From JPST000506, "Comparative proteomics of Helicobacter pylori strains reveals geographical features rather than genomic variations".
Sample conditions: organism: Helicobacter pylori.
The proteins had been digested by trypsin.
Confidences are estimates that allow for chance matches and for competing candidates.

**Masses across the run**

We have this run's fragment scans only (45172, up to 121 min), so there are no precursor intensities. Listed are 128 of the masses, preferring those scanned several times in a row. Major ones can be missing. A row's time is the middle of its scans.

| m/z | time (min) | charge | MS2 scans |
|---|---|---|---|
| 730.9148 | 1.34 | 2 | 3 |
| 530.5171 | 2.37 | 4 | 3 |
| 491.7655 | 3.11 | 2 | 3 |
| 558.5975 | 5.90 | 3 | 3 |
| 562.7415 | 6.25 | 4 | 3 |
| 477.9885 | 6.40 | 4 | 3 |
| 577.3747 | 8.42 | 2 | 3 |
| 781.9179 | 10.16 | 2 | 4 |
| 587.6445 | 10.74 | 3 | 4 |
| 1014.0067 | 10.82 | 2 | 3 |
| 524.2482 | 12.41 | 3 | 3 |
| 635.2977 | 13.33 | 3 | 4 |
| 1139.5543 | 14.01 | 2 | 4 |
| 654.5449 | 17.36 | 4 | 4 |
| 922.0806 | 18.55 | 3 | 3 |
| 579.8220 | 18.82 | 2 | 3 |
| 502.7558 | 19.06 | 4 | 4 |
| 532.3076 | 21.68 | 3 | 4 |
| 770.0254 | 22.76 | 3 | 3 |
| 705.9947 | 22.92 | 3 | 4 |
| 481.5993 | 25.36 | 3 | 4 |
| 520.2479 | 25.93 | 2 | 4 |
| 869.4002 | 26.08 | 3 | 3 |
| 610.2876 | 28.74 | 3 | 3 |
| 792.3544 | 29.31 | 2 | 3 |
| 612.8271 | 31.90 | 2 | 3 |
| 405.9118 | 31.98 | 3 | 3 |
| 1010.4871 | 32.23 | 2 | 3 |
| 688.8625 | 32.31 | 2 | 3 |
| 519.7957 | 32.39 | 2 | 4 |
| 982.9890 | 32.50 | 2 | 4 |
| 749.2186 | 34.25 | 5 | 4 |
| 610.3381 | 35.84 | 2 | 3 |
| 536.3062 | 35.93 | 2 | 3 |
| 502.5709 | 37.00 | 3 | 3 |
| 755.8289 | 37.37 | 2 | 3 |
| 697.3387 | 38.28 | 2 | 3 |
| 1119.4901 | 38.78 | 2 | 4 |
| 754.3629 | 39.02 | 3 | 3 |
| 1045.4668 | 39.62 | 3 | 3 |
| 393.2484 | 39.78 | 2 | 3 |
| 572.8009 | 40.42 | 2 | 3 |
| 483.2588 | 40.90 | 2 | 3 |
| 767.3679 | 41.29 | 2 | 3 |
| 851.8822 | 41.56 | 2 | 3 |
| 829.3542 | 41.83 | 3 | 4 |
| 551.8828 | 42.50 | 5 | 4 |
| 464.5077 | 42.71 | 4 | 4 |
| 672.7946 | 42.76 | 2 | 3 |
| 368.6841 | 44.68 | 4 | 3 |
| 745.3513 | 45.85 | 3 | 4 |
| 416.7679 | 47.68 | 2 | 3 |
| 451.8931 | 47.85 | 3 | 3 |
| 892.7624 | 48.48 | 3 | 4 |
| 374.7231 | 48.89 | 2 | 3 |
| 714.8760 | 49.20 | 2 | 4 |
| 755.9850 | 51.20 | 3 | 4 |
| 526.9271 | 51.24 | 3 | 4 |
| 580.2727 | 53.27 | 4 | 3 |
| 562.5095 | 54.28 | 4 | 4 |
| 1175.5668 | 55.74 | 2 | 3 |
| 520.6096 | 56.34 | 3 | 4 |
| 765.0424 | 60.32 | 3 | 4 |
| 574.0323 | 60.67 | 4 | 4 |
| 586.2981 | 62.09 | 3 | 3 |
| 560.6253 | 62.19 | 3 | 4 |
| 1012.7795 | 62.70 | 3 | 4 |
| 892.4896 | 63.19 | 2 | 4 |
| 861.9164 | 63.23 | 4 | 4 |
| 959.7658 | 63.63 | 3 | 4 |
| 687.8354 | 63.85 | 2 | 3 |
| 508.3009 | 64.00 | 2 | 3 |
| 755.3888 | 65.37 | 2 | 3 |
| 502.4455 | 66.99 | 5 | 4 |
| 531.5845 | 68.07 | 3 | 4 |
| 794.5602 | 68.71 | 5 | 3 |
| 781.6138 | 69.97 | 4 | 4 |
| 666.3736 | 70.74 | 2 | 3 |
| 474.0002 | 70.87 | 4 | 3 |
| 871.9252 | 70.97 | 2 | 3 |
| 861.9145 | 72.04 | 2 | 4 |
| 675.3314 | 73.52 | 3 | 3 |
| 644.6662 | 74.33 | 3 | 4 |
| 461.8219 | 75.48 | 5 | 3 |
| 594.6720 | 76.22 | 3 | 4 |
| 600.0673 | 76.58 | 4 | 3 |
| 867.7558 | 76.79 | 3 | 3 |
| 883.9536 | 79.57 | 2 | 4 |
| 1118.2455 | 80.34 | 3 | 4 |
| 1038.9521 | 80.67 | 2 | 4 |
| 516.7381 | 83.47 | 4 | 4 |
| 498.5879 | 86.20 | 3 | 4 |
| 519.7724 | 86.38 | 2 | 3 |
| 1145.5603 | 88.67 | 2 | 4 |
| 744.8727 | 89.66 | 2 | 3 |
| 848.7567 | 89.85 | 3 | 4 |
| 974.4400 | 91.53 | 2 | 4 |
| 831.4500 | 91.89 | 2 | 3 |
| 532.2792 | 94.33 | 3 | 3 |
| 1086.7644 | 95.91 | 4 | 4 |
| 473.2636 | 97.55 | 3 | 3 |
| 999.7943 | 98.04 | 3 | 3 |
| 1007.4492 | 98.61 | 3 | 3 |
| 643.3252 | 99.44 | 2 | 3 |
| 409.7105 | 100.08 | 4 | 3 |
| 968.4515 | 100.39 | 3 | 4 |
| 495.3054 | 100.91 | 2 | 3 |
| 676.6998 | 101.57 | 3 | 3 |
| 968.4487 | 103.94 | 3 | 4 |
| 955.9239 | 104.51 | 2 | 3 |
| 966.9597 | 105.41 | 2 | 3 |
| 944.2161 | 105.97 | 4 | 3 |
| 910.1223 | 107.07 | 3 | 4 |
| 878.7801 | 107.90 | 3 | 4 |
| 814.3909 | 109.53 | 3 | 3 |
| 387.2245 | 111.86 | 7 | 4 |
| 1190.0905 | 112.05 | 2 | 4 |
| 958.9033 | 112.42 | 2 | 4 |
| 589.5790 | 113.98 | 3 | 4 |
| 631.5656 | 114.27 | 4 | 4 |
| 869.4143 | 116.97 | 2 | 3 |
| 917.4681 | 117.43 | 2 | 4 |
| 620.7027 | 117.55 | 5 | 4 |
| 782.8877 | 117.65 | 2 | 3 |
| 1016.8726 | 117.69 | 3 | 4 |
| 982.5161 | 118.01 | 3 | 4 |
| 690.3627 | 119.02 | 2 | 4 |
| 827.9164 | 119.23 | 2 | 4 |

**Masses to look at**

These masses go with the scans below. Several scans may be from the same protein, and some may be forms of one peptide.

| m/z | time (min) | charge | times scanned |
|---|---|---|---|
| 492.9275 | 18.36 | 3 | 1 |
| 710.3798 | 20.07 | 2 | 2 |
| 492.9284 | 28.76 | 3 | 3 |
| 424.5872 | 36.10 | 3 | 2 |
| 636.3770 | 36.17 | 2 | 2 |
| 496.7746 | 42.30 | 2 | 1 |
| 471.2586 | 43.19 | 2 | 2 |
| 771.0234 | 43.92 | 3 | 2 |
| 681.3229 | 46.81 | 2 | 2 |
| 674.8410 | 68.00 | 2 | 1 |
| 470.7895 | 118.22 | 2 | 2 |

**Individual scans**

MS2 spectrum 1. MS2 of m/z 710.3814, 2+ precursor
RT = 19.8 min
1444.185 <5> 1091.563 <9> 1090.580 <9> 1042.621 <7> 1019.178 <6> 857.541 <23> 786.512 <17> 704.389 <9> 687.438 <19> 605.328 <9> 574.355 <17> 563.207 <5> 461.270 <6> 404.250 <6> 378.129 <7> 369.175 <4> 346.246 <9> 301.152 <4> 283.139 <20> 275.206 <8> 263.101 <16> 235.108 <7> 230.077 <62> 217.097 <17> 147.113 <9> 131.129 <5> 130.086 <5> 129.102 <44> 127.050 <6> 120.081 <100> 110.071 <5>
Putative peptide: FDDNAAVILDAKK (90%)
Assignments:
imm(F)	120.081
y1-H2O+	129.102
y1-NH3+	130.086
y1+	147.113
internal DN	230.077
a2+	235.108
b2+	263.101
y2+	275.206
y3+	346.246
b3+	378.129
y4+	461.270
b5+	563.207
y5+	574.355
y6+	687.438
y7+	786.512
y8+	857.541
y10+	1042.621

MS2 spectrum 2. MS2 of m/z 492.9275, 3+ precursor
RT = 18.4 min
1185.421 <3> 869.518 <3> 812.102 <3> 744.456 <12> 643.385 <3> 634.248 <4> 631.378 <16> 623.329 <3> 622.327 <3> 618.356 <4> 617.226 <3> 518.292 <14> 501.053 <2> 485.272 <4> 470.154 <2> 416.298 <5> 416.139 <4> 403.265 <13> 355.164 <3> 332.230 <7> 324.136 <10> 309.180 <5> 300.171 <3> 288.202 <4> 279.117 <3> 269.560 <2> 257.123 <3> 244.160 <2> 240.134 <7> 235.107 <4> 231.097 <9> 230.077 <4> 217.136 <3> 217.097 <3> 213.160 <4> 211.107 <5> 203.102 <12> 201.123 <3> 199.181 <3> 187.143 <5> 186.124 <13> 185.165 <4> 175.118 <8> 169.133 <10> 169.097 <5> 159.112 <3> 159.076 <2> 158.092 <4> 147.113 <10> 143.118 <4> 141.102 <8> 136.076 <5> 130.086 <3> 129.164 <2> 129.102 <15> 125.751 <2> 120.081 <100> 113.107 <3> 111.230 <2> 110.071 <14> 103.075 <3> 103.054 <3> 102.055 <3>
Against scan 1, this peptide measures about 57.01 Da heavier. Recurring here: scan 1's y1+. Shifted by that mass: scan 1's y3+ to 403.265, y4+ to 518.292, y5+ to 631.378, y6+ to 744.456.
Putative peptide: FDDNAAVILDAK[+57.0215]K (90%)
Assignments:
imm(F)	120.081
y1-H2O+	129.102
y1-NH3+	130.086
y1+	147.113
internal VI-CO	185.165
internal VI	213.160
internal DN	230.077
a2+	235.107
internal NAA	257.123
y2+	332.230
y3+	403.265
internal DDNA	416.139
internal LDAK[+57.0215]	485.272
y4+	518.292
b6-NH3+	617.226
y5+	631.378
b6+	634.248
y6+	744.456

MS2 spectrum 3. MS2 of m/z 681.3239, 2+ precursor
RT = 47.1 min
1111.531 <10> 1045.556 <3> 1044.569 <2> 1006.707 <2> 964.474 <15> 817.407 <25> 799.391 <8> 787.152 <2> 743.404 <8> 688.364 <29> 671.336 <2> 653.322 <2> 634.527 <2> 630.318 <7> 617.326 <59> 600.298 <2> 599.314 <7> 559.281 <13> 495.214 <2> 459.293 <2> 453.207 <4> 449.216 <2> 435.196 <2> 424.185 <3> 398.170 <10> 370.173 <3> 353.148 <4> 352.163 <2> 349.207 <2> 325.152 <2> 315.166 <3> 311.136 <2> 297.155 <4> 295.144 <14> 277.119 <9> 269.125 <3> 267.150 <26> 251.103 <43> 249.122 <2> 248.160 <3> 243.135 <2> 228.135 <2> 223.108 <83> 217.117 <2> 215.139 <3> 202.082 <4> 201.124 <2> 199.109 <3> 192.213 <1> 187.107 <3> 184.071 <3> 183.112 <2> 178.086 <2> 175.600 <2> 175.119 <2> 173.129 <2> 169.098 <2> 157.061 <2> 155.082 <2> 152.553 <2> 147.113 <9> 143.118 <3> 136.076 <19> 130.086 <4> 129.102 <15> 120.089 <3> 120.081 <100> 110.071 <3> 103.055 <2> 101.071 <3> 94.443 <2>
Putative peptide: SYFFEAPGNTTK (99%)
Assignments:
imm(F)	120.081
y1-H2O+	129.102
y1-NH3+	130.086
imm(Y)	136.076
y1+	147.113
internal PG	155.082
internal AP	169.098
a2+	223.108
y2+	248.160
internal FE-CO	249.122
b2+	251.103
internal FF-CO	267.150
internal PGN	269.125
internal FE	277.119
internal FF	295.144
internal YF	311.136
y3+	349.207
a3+	370.173
b3+	398.170
internal FFE	424.185
y6-H2O+	599.314
y6-NH3+	600.298
y6+	617.326
y7-NH3+	671.336
y7+	688.364
y8-H2O+	799.391
y8+	817.407
y9+	964.474
y10+	1111.531
Likely also present: NSITSILAPNGSGK (2+, m/z 679.87): b2+ 202.082, b3+ 315.166, y6+ 559.281, y7+ 630.318, y8+ 743.404, y11+ 1044.569

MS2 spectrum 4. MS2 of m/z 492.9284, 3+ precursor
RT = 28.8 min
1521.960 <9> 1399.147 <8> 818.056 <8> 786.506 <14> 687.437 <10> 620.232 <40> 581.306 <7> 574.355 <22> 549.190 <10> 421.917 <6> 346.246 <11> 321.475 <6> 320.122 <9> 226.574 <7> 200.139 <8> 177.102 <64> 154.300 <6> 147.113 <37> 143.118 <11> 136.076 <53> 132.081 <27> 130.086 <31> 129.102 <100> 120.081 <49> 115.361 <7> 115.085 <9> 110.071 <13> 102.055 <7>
Against scan 1, the neutral mass is about 57.02 Da heavier. The peaks in common include scan 1's y1+, y3+, y5+, y6+ and y7+. Shifted by that mass: scan 1's b2+ to 320.122, b5+ to 620.232.
Putative peptide: [+57.0215]-FDDNAAVILDAKK (70%); other (30%)
Assignments:
imm(F)	120.081
y1-H2O+	129.102
y1-NH3+	130.086
y1+	147.113
a1+	177.102
internal AK	200.139
b2+	320.122
y3+	346.246
b4+	549.190
y5+	574.355
b5+	620.232
y6+	687.437
y7+	786.506

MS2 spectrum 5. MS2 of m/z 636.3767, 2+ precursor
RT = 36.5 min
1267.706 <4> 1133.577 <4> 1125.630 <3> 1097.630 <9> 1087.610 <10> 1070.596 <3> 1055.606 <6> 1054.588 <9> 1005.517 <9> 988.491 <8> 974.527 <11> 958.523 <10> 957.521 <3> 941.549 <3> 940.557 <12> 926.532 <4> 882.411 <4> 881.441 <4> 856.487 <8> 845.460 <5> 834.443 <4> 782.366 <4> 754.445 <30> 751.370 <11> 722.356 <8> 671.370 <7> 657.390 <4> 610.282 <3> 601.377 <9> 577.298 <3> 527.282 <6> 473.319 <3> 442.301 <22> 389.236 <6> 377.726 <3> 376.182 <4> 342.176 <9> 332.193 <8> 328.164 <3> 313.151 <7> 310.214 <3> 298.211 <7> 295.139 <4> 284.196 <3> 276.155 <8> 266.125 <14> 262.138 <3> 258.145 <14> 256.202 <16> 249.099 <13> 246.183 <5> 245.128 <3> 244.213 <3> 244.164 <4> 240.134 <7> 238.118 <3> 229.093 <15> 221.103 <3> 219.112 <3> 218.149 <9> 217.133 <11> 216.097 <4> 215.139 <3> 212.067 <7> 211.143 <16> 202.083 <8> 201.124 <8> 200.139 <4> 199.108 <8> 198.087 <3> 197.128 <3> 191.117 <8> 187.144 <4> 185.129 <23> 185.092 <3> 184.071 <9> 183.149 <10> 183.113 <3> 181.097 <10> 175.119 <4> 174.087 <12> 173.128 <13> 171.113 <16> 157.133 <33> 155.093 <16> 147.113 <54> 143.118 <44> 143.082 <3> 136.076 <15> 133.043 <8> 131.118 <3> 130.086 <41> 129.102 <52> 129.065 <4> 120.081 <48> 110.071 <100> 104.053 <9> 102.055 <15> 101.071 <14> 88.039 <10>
Putative peptide: ALLFRPLENAK (99%)
Assignments:
imm(E)	102.055
imm(F)	120.081
y1-H2O+	129.102
y1-NH3+	130.086
y1+	147.113
a2+	157.133
b2+	185.129
y2-H2O+	200.139
y2-NH3+	201.124
y2+	218.149
b3+	298.211
y3+	332.193
b5+	601.377
y6+	671.370
b8+	940.557
y8-NH3+	957.521
y8+	974.527
b9+	1054.588
y9-NH3+	1070.596
y9+	1087.610
b10+	1125.630
Likely also present: HQDLSLGMLEK (2+, m/z 635.83): b2+ 266.125, y2+ 276.155, y3+ 389.236, y5+ 577.298, b7+ 751.370, b8+ 882.411, y9+ 1005.517, y10+ 1133.577

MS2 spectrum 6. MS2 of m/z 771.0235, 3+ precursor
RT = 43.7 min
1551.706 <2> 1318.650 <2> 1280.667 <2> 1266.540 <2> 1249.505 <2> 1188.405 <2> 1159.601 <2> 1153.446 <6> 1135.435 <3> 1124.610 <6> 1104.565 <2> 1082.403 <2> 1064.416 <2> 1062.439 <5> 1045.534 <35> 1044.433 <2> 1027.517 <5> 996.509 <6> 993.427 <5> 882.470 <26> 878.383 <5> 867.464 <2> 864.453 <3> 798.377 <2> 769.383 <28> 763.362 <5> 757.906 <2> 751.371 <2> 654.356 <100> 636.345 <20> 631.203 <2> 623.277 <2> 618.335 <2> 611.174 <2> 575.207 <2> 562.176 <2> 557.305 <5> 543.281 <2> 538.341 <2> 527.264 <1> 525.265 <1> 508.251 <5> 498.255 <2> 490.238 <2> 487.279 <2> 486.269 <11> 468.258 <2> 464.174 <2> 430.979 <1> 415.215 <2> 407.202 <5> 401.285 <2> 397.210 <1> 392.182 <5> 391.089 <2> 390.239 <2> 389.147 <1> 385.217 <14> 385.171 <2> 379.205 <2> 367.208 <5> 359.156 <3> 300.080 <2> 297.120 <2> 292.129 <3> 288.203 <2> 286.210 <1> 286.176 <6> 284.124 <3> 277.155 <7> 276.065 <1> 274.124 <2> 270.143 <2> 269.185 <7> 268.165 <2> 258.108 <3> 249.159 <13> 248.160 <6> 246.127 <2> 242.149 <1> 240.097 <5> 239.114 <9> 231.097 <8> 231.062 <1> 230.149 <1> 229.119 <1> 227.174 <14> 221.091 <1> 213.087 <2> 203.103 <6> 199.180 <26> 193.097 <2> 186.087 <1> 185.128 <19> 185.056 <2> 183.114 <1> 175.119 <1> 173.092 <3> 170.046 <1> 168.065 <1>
Putative peptide: IATEQGYDDC[+57.0215]IYLDPATHTK (99%)
Assignments:
internal AT	173.092
b2+	185.128
internal QG	186.087
internal GY-CO	193.097
internal TE-CO	203.103
internal DP	213.087
internal GY	221.091
internal LD	229.119
y2-H2O+	230.149
internal DD	231.062
internal TE	231.097
internal TH	239.114
internal EQ-H2O	240.097
internal C[+57.0215]I-CO	246.127
y2+	248.160
internal IY-CO	249.159
internal EQ	258.108
b3-H2O+	268.165
internal PAT	270.143
internal C[+57.0215]I	274.124
internal DC[+57.0215]	276.065
internal IY	277.155
internal DPA	284.124
b3+	286.176
internal TEQ	359.156
y3-H2O+	367.208
internal DPAT	385.171
y3+	385.217
internal DC[+57.0215]I	389.147
internal IYL	390.239
internal DDC[+57.0215]	391.089
internal YLD	392.182
b4-H2O+	397.210
internal PATH	407.202
b4+	415.215
internal QGYD	464.174
y4-H2O+	468.258
y4+	486.269
internal PATHT	508.251
b5-H2O+	525.265
b5+	543.281
y5+	557.305
y6-H2O+	636.345
y6+	654.356
y7-H2O+	751.371
b7+	763.362
y7+	769.383
y8-H2O+	864.453
b8+	878.383
y8+	882.470
b9+	993.427
y9-H2O+	1027.517
y9+	1045.534
b10-H2O+	1135.435
b10+	1153.446
b11-NH3+	1249.505
b11+	1266.540
y11+	1318.650

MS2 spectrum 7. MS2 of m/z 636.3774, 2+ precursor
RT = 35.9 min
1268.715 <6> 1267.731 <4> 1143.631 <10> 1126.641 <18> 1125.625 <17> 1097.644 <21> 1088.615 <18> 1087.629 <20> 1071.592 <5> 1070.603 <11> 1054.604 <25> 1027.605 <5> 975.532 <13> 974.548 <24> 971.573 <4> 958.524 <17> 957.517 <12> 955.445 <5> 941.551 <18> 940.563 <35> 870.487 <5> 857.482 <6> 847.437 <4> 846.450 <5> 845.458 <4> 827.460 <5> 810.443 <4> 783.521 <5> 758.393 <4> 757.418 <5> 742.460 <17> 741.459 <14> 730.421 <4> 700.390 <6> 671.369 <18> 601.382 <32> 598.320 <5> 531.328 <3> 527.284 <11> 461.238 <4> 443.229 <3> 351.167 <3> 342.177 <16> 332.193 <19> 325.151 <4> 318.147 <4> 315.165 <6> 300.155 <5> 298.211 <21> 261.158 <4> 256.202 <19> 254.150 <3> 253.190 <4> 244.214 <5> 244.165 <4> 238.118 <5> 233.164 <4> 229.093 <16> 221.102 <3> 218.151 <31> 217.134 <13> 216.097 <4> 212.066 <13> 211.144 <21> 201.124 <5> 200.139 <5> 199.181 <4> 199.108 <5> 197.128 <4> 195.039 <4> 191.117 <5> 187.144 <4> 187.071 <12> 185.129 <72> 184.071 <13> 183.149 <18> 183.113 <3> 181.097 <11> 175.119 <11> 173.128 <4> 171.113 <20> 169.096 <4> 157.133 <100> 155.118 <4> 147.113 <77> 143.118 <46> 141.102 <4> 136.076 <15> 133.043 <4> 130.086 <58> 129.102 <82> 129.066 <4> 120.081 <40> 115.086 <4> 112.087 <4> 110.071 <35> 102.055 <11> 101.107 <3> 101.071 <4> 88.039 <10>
Same precursor as scan 5. The peaks in common include scan 5's b9+, b10+, y1+, y2+, y3+, y6+, y8+ and y9+.
Putative peptide: ALLFRPLENAK (99%)
Assignments:
imm(K)	101.107
imm(E)	102.055
imm(R-NH3)	112.087
imm(F)	120.081
y1-H2O+	129.102
y1-NH3+	130.086
y1+	147.113
a2+	157.133
internal PL-CO	183.149
b2+	185.129
y2-H2O+	200.139
y2-NH3+	201.124
internal PL	211.144
y2+	218.151
internal LF-CO	233.164
internal LF	261.158
b3+	298.211
y3-NH3+	315.165
y3+	332.193
y4-H2O+	443.229
y4+	461.238
b5+	601.382
y6+	671.369
y7-NH3+	810.443
y7+	827.460
b8+	940.563
y8-NH3+	957.517
y8+	974.548
b9+	1054.604
y9-NH3+	1070.603
y9+	1087.629
a10+	1097.644
b10+	1125.625

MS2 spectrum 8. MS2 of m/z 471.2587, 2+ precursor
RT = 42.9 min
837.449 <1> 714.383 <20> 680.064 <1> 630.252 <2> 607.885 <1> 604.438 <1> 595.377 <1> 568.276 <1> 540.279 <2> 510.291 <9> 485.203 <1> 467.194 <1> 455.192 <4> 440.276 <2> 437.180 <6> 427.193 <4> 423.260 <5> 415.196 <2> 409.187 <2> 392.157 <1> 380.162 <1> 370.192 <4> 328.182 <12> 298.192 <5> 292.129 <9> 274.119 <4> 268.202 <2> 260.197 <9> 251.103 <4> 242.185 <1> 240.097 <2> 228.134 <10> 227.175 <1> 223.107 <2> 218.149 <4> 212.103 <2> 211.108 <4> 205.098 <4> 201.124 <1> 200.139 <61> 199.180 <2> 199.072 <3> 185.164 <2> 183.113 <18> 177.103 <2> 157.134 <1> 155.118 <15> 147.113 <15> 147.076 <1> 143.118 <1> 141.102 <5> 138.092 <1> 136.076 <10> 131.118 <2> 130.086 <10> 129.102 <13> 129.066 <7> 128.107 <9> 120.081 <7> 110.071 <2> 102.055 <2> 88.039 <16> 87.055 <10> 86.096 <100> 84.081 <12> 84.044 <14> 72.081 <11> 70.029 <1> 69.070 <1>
Putative peptide: NLGFSYIK (99%)
Assignments:
imm(K-NH3)	84.081
imm(L/I)	86.096
a1+	87.055
imm(F)	120.081
y1-H2O+	129.102
y1-NH3+	130.086
imm(Y)	136.076
y1+	147.113
internal GF-CO	177.103
a2+	200.139
internal GF	205.098
b2-NH3+	211.108
internal SY-CO	223.107
b2+	228.134
y2-H2O+	242.185
internal SY	251.103
y2+	260.197
internal GFS-H2O	274.119
internal GFS	292.129
b4-NH3+	415.196
y3+	423.260
internal GFSY	455.192
y4+	510.291
y6+	714.383

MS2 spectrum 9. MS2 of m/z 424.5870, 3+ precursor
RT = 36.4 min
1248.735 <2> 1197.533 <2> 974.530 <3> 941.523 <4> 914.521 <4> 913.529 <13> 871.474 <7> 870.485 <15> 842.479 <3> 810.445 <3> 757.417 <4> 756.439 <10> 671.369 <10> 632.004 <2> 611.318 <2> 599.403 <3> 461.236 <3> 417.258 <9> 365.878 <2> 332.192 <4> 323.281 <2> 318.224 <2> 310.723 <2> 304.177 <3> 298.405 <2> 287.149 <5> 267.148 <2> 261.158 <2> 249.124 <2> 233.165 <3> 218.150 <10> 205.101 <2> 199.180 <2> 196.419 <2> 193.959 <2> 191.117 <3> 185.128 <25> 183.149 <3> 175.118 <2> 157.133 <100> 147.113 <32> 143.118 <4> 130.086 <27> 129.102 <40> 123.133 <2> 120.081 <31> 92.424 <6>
The same neutral mass as scan 5, in a different charge state and at about the same time. Recurring here: that scan's b2+, y1+, y2+, y3+ and y6+.
Putative peptide: ALLFRPLENAK (99%)
Assignments:
imm(F)	120.081
y1-H2O+	129.102
y1-NH3+	130.086
y1+	147.113
a2+	157.133
b2+	185.128
y2+	218.150
internal LF-CO	233.165
internal LF	261.158
internal FR	304.177
y3+	332.192
internal LFR	417.258
y4+	461.236
y6+	671.369
y7-NH3+	810.445

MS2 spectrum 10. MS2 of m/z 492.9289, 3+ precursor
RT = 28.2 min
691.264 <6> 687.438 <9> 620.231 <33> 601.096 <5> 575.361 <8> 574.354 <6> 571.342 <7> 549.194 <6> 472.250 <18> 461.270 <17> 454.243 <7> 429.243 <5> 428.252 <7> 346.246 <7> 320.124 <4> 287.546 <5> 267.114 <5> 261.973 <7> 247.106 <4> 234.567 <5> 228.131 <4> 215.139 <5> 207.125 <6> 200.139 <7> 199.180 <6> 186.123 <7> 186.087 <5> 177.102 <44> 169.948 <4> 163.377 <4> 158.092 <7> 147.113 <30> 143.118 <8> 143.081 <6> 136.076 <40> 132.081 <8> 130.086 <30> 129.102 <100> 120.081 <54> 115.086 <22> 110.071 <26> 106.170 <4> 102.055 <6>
Relative to scan 1, this peptide measures about 57.02 Da heavier. Recurring here: scan 1's y1+, y3+, y4+, y5+ and y6+. Moved by the same mass: scan 1's b2+ to 320.124, b5+ to 620.231.
Putative peptide: [+57.0215]-FDDNAAVILDAKK (70%); other (30%)
Assignments:
internal AA-CO	115.086
imm(F)	120.081
y1-H2O+	129.102
y1-NH3+	130.086
internal AA	143.081
y1+	147.113
internal NA-CO	158.092
a1+	177.102
internal NA	186.087
internal AK	200.139
b2+	320.124
y3+	346.246
internal LDAK	428.252
y4+	461.270
b4+	549.194
y5+	574.354
b5+	620.231
y6+	687.438
b6+	691.264

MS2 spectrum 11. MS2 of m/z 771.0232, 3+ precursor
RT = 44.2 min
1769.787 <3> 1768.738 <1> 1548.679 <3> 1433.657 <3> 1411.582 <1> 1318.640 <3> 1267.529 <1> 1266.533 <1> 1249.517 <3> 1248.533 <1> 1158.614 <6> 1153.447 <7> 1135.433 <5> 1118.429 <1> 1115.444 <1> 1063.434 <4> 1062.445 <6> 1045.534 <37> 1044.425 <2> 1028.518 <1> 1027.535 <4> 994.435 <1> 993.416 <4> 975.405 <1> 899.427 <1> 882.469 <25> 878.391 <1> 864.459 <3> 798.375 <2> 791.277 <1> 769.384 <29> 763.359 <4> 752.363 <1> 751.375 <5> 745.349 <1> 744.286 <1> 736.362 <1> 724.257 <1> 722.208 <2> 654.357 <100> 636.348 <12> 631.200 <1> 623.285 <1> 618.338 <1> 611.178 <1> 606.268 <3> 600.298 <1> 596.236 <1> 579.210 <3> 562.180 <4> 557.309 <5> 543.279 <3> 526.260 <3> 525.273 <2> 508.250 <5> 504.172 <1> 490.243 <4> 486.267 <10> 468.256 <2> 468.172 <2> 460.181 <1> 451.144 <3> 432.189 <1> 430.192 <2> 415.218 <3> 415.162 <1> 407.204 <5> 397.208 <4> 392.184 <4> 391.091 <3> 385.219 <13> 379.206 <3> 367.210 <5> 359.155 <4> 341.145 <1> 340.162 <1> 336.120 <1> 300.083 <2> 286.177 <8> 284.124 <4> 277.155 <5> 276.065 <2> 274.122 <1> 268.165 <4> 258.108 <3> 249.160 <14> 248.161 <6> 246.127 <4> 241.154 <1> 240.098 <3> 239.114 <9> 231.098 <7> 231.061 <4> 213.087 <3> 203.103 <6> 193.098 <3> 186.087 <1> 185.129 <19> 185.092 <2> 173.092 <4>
Same precursor as scan 6. Shared peaks include scan 6's y3+, y4+, y5+, y6+, y7+, y8+, y9+ and y11+.
Putative peptide: IATEQGYDDC[+57.0215]IYLDPATHTK (99%)
Assignments:
internal AT	173.092
internal DP-CO	185.092
b2+	185.129
internal QG	186.087
internal TE-CO	203.103
internal DP	213.087
internal DD	231.061
internal TE	231.098
internal TH	239.114
internal EQ-H2O	240.098
internal C[+57.0215]I-CO	246.127
y2+	248.161
internal IY-CO	249.160
internal EQ	258.108
b3-H2O+	268.165
internal C[+57.0215]I	274.122
internal DC[+57.0215]	276.065
internal IY	277.155
internal DPA	284.124
b3+	286.177
internal GYD	336.120
internal THT	340.162
internal TEQ-H2O	341.145
internal TEQ	359.155
y3-H2O+	367.210
y3+	385.219
internal DDC[+57.0215]	391.091
internal YLD	392.184
b4-H2O+	397.208
internal PATH	407.204
b4+	415.218
internal ATEQ	430.192
internal GYDD	451.144
y4-H2O+	468.256
y4+	486.267
internal DDC[+57.0215]I	504.172
internal PATHT	508.250
b5-H2O+	525.273
b5+	543.279
y5+	557.309
b6+	600.298
y6-H2O+	636.348
y6+	654.357
b7-H2O+	745.349
y7-H2O+	751.375
y7-NH3+	752.363
b7+	763.359
y7+	769.384
y8-H2O+	864.459
b8+	878.391
y8+	882.469
b9-H2O+	975.405
b9+	993.416
y9+	1045.534
b10-H2O+	1135.433
b10+	1153.447
y10+	1158.614
b11-H2O+	1248.533
b11+	1266.533
b11+ isotope	1267.529
y11+	1318.640
b12-H2O+	1411.582

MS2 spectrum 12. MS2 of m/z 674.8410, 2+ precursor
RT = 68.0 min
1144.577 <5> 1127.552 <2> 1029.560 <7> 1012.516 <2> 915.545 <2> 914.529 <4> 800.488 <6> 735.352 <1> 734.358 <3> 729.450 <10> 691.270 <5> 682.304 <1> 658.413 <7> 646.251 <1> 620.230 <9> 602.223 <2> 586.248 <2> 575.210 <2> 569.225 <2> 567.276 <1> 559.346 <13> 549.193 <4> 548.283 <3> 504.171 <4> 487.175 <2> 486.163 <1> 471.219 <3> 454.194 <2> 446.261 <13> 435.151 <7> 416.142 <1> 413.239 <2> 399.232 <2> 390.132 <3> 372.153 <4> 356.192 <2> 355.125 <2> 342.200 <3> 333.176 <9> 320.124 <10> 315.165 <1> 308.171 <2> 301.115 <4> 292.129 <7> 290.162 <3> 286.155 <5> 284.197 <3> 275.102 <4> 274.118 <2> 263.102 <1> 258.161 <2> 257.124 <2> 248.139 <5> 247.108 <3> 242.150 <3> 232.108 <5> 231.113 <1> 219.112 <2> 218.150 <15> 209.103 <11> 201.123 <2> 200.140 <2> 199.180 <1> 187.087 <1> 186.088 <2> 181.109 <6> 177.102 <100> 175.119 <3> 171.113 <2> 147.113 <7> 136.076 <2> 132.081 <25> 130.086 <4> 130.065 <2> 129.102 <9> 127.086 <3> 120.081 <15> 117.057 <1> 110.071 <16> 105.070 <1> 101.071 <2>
Putative peptide: [+57.0215]-FDDNAAVILDAK (85%); other (15%)
Assignments:
imm(F)	120.081
y1-H2O+	129.102
y1-NH3+	130.086
y1+	147.113
internal AV	171.113
a1+	177.102
internal NA	186.088
y2-H2O+	200.140
y2-NH3+	201.123
y2+	218.150
internal AAV	242.150
internal NAA	257.124
internal AVI	284.197
a2+	292.129
internal DNA	301.115
y3-H2O+	315.165
b2+	320.124
y3+	333.176
internal ILD	342.200
internal NAAV	356.192
internal DNAA	372.153
internal ILDA	413.239
internal DDNA	416.142
b3+	435.151
y4+	446.261
b4+	549.193
y5+	559.346
b5-H2O+	602.223
b5+	620.230
y6+	658.413
b6+	691.270
y7+	729.450
y8+	800.488
y9+	914.529
y10+	1029.560
y11-NH3+	1127.552
y11+	1144.577

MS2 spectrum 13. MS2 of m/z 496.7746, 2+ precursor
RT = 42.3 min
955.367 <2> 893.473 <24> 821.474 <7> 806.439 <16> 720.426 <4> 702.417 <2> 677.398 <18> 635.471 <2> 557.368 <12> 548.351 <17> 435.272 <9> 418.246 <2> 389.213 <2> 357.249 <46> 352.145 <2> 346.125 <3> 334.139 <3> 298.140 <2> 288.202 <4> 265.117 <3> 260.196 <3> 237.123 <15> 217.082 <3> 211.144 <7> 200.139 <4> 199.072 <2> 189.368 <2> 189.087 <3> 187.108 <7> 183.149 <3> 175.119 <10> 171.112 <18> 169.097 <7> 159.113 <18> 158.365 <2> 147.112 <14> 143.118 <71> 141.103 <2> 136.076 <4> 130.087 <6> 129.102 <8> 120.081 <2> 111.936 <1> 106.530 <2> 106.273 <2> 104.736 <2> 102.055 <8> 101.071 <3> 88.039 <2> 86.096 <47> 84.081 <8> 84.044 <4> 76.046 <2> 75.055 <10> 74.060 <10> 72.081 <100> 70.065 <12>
Putative peptide: VSEELFLR (99%)
Assignments:
imm(V)	72.081
imm(E-H2O)	84.044
imm(L/I)	86.096
imm(E)	102.055
imm(F)	120.081
a2+	159.113
b2-H2O+	169.097
y1+	175.119
b2+	187.108
internal SE-CO	189.087
internal SE-H2O	199.072
internal SE	217.082
y2+	288.202
b3-H2O+	298.140
internal SEE	346.125
y3-NH3+	418.246
y3+	435.272
y4+	548.351
y5+	677.398
y6+	806.439
y7+	893.473

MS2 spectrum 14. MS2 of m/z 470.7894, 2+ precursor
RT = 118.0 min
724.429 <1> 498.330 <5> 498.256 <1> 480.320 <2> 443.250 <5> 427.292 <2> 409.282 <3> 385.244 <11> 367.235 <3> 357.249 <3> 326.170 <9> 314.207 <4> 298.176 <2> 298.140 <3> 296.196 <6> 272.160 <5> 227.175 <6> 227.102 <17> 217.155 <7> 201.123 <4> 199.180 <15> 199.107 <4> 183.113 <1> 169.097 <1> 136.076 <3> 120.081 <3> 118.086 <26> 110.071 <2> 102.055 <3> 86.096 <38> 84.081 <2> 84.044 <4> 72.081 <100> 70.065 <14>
Putative peptide: IISLAPEVV (99%)
Assignments:
imm(P)	70.065
imm(V)	72.081
imm(E-H2O)	84.044
imm(L/I)	86.096
imm(E)	102.055
y1+	118.086
internal AP	169.097
internal IS-H2O	183.113
internal PE-CO	199.107
a2+	199.180
internal IS	201.123
y2+	217.155
internal PE	227.102
b2+	227.175
internal SLA	272.160
b3-H2O+	296.196
internal APE	298.140
b3+	314.207
internal PEV	326.170
internal ISLA	385.244
b4-H2O+	409.282
b4+	427.292
y4+	443.250
b5-H2O+	480.320
b5+	498.330
b7+	724.429

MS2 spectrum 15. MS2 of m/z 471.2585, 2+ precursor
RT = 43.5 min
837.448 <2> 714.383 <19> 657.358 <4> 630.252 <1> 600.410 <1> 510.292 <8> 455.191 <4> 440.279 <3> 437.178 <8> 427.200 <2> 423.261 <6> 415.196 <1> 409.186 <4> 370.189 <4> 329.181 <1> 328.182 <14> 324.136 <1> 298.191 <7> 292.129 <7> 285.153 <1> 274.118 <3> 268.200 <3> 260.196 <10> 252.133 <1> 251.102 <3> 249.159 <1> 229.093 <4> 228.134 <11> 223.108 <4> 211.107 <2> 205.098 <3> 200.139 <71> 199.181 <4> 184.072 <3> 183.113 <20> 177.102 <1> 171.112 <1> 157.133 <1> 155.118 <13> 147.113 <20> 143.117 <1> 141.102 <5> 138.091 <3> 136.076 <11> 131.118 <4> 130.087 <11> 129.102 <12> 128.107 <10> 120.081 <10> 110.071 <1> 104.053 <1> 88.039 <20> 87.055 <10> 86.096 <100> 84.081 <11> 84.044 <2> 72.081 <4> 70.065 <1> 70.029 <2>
Same precursor as scan 8. The peaks in common include that scan's b2+, y1+, y2+, y3+, y4+ and y6+.
Putative peptide: NLGFSYIK (99%)
Assignments:
imm(K-NH3)	84.081
imm(L/I)	86.096
a1+	87.055
imm(F)	120.081
y1-H2O+	129.102
y1-NH3+	130.087
imm(Y)	136.076
internal LG-CO	143.117
y1+	147.113
internal LG	171.112
internal GF-CO	177.102
a2+	200.139
internal GF	205.098
b2-NH3+	211.107
internal SY-CO	223.108
b2+	228.134
internal SY	251.102
y2+	260.196
internal GFS-H2O	274.118
b3+	285.153
internal GFS	292.129
y5++	329.181
b4-NH3+	415.196
y3+	423.261
internal GFSY	455.191
y4+	510.292
y5+	657.358
y6+	714.383

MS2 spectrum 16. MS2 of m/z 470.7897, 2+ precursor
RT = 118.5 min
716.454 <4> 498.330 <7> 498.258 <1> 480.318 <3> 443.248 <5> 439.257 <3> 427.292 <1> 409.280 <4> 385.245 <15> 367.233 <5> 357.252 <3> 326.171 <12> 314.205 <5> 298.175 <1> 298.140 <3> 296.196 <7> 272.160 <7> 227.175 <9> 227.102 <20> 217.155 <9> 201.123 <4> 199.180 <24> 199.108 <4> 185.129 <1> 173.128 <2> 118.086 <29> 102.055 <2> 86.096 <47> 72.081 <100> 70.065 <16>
Same precursor as scan 14. Recurring here: that scan's b2+, b3+, b4+, b5+, y1+, y2+ and y4+.
Putative peptide: IISLAPEVV (99%)
Assignments:
imm(P)	70.065
imm(V)	72.081
imm(L/I)	86.096
imm(E)	102.055
y1+	118.086
internal IS-CO	173.128
internal LA	185.129
internal PE-CO	199.108
a2+	199.180
internal IS	201.123
y2+	217.155
internal PE	227.102
b2+	227.175
internal SLA	272.160
b3-H2O+	296.196
internal APE	298.140
b3+	314.205
internal PEV	326.171
internal ISLA	385.245
b4-H2O+	409.280
b4+	427.292
y4+	443.248
b5-H2O+	480.318
b5+	498.330

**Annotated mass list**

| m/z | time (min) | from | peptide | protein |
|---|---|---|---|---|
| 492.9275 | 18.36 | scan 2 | FDDNAAVILDAK[+57.0215]K | rplN |
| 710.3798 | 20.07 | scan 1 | FDDNAAVILDAKK | rplN |
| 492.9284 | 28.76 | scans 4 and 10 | [+57.0215]-FDDNAAVILDAKK (uncertain) | rplN, if the peptide is right |
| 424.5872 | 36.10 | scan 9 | ALLFRPLENAK | ilvE |
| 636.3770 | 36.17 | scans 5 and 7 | ALLFRPLENAK | ilvE |
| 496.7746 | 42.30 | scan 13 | VSEELFLR | a variant or close relative of ilvE |
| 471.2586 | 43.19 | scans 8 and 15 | NLGFSYIK | ilvE |
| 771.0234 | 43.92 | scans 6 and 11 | IATEQGYDDC[+57.0215]IYLDPATHTK | a variant or close relative of ilvE |
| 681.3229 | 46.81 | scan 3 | SYFFEAPGNTTK | a variant or close relative of ilvE |
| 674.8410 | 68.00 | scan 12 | [+57.0215]-FDDNAAVILDAK | rplN |
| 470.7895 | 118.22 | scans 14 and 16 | IISLAPEVV | rplN |

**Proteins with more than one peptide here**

- Scans 1, 2, 12, 14 and 16: 3 peptides of Large ribosomal subunit protein uL14 (rplN, P56039). These scans cover residues 79-91 and 114-122 of its 122 residues. Scans 4 and 10 may belong here too.
- Scans 3, 5, 6, 7, 8, 9, 11, 13 and 15: 5 peptides of Branched-chain-amino-acid aminotransferase (ilvE, Q9ZJF1) or of its close relatives.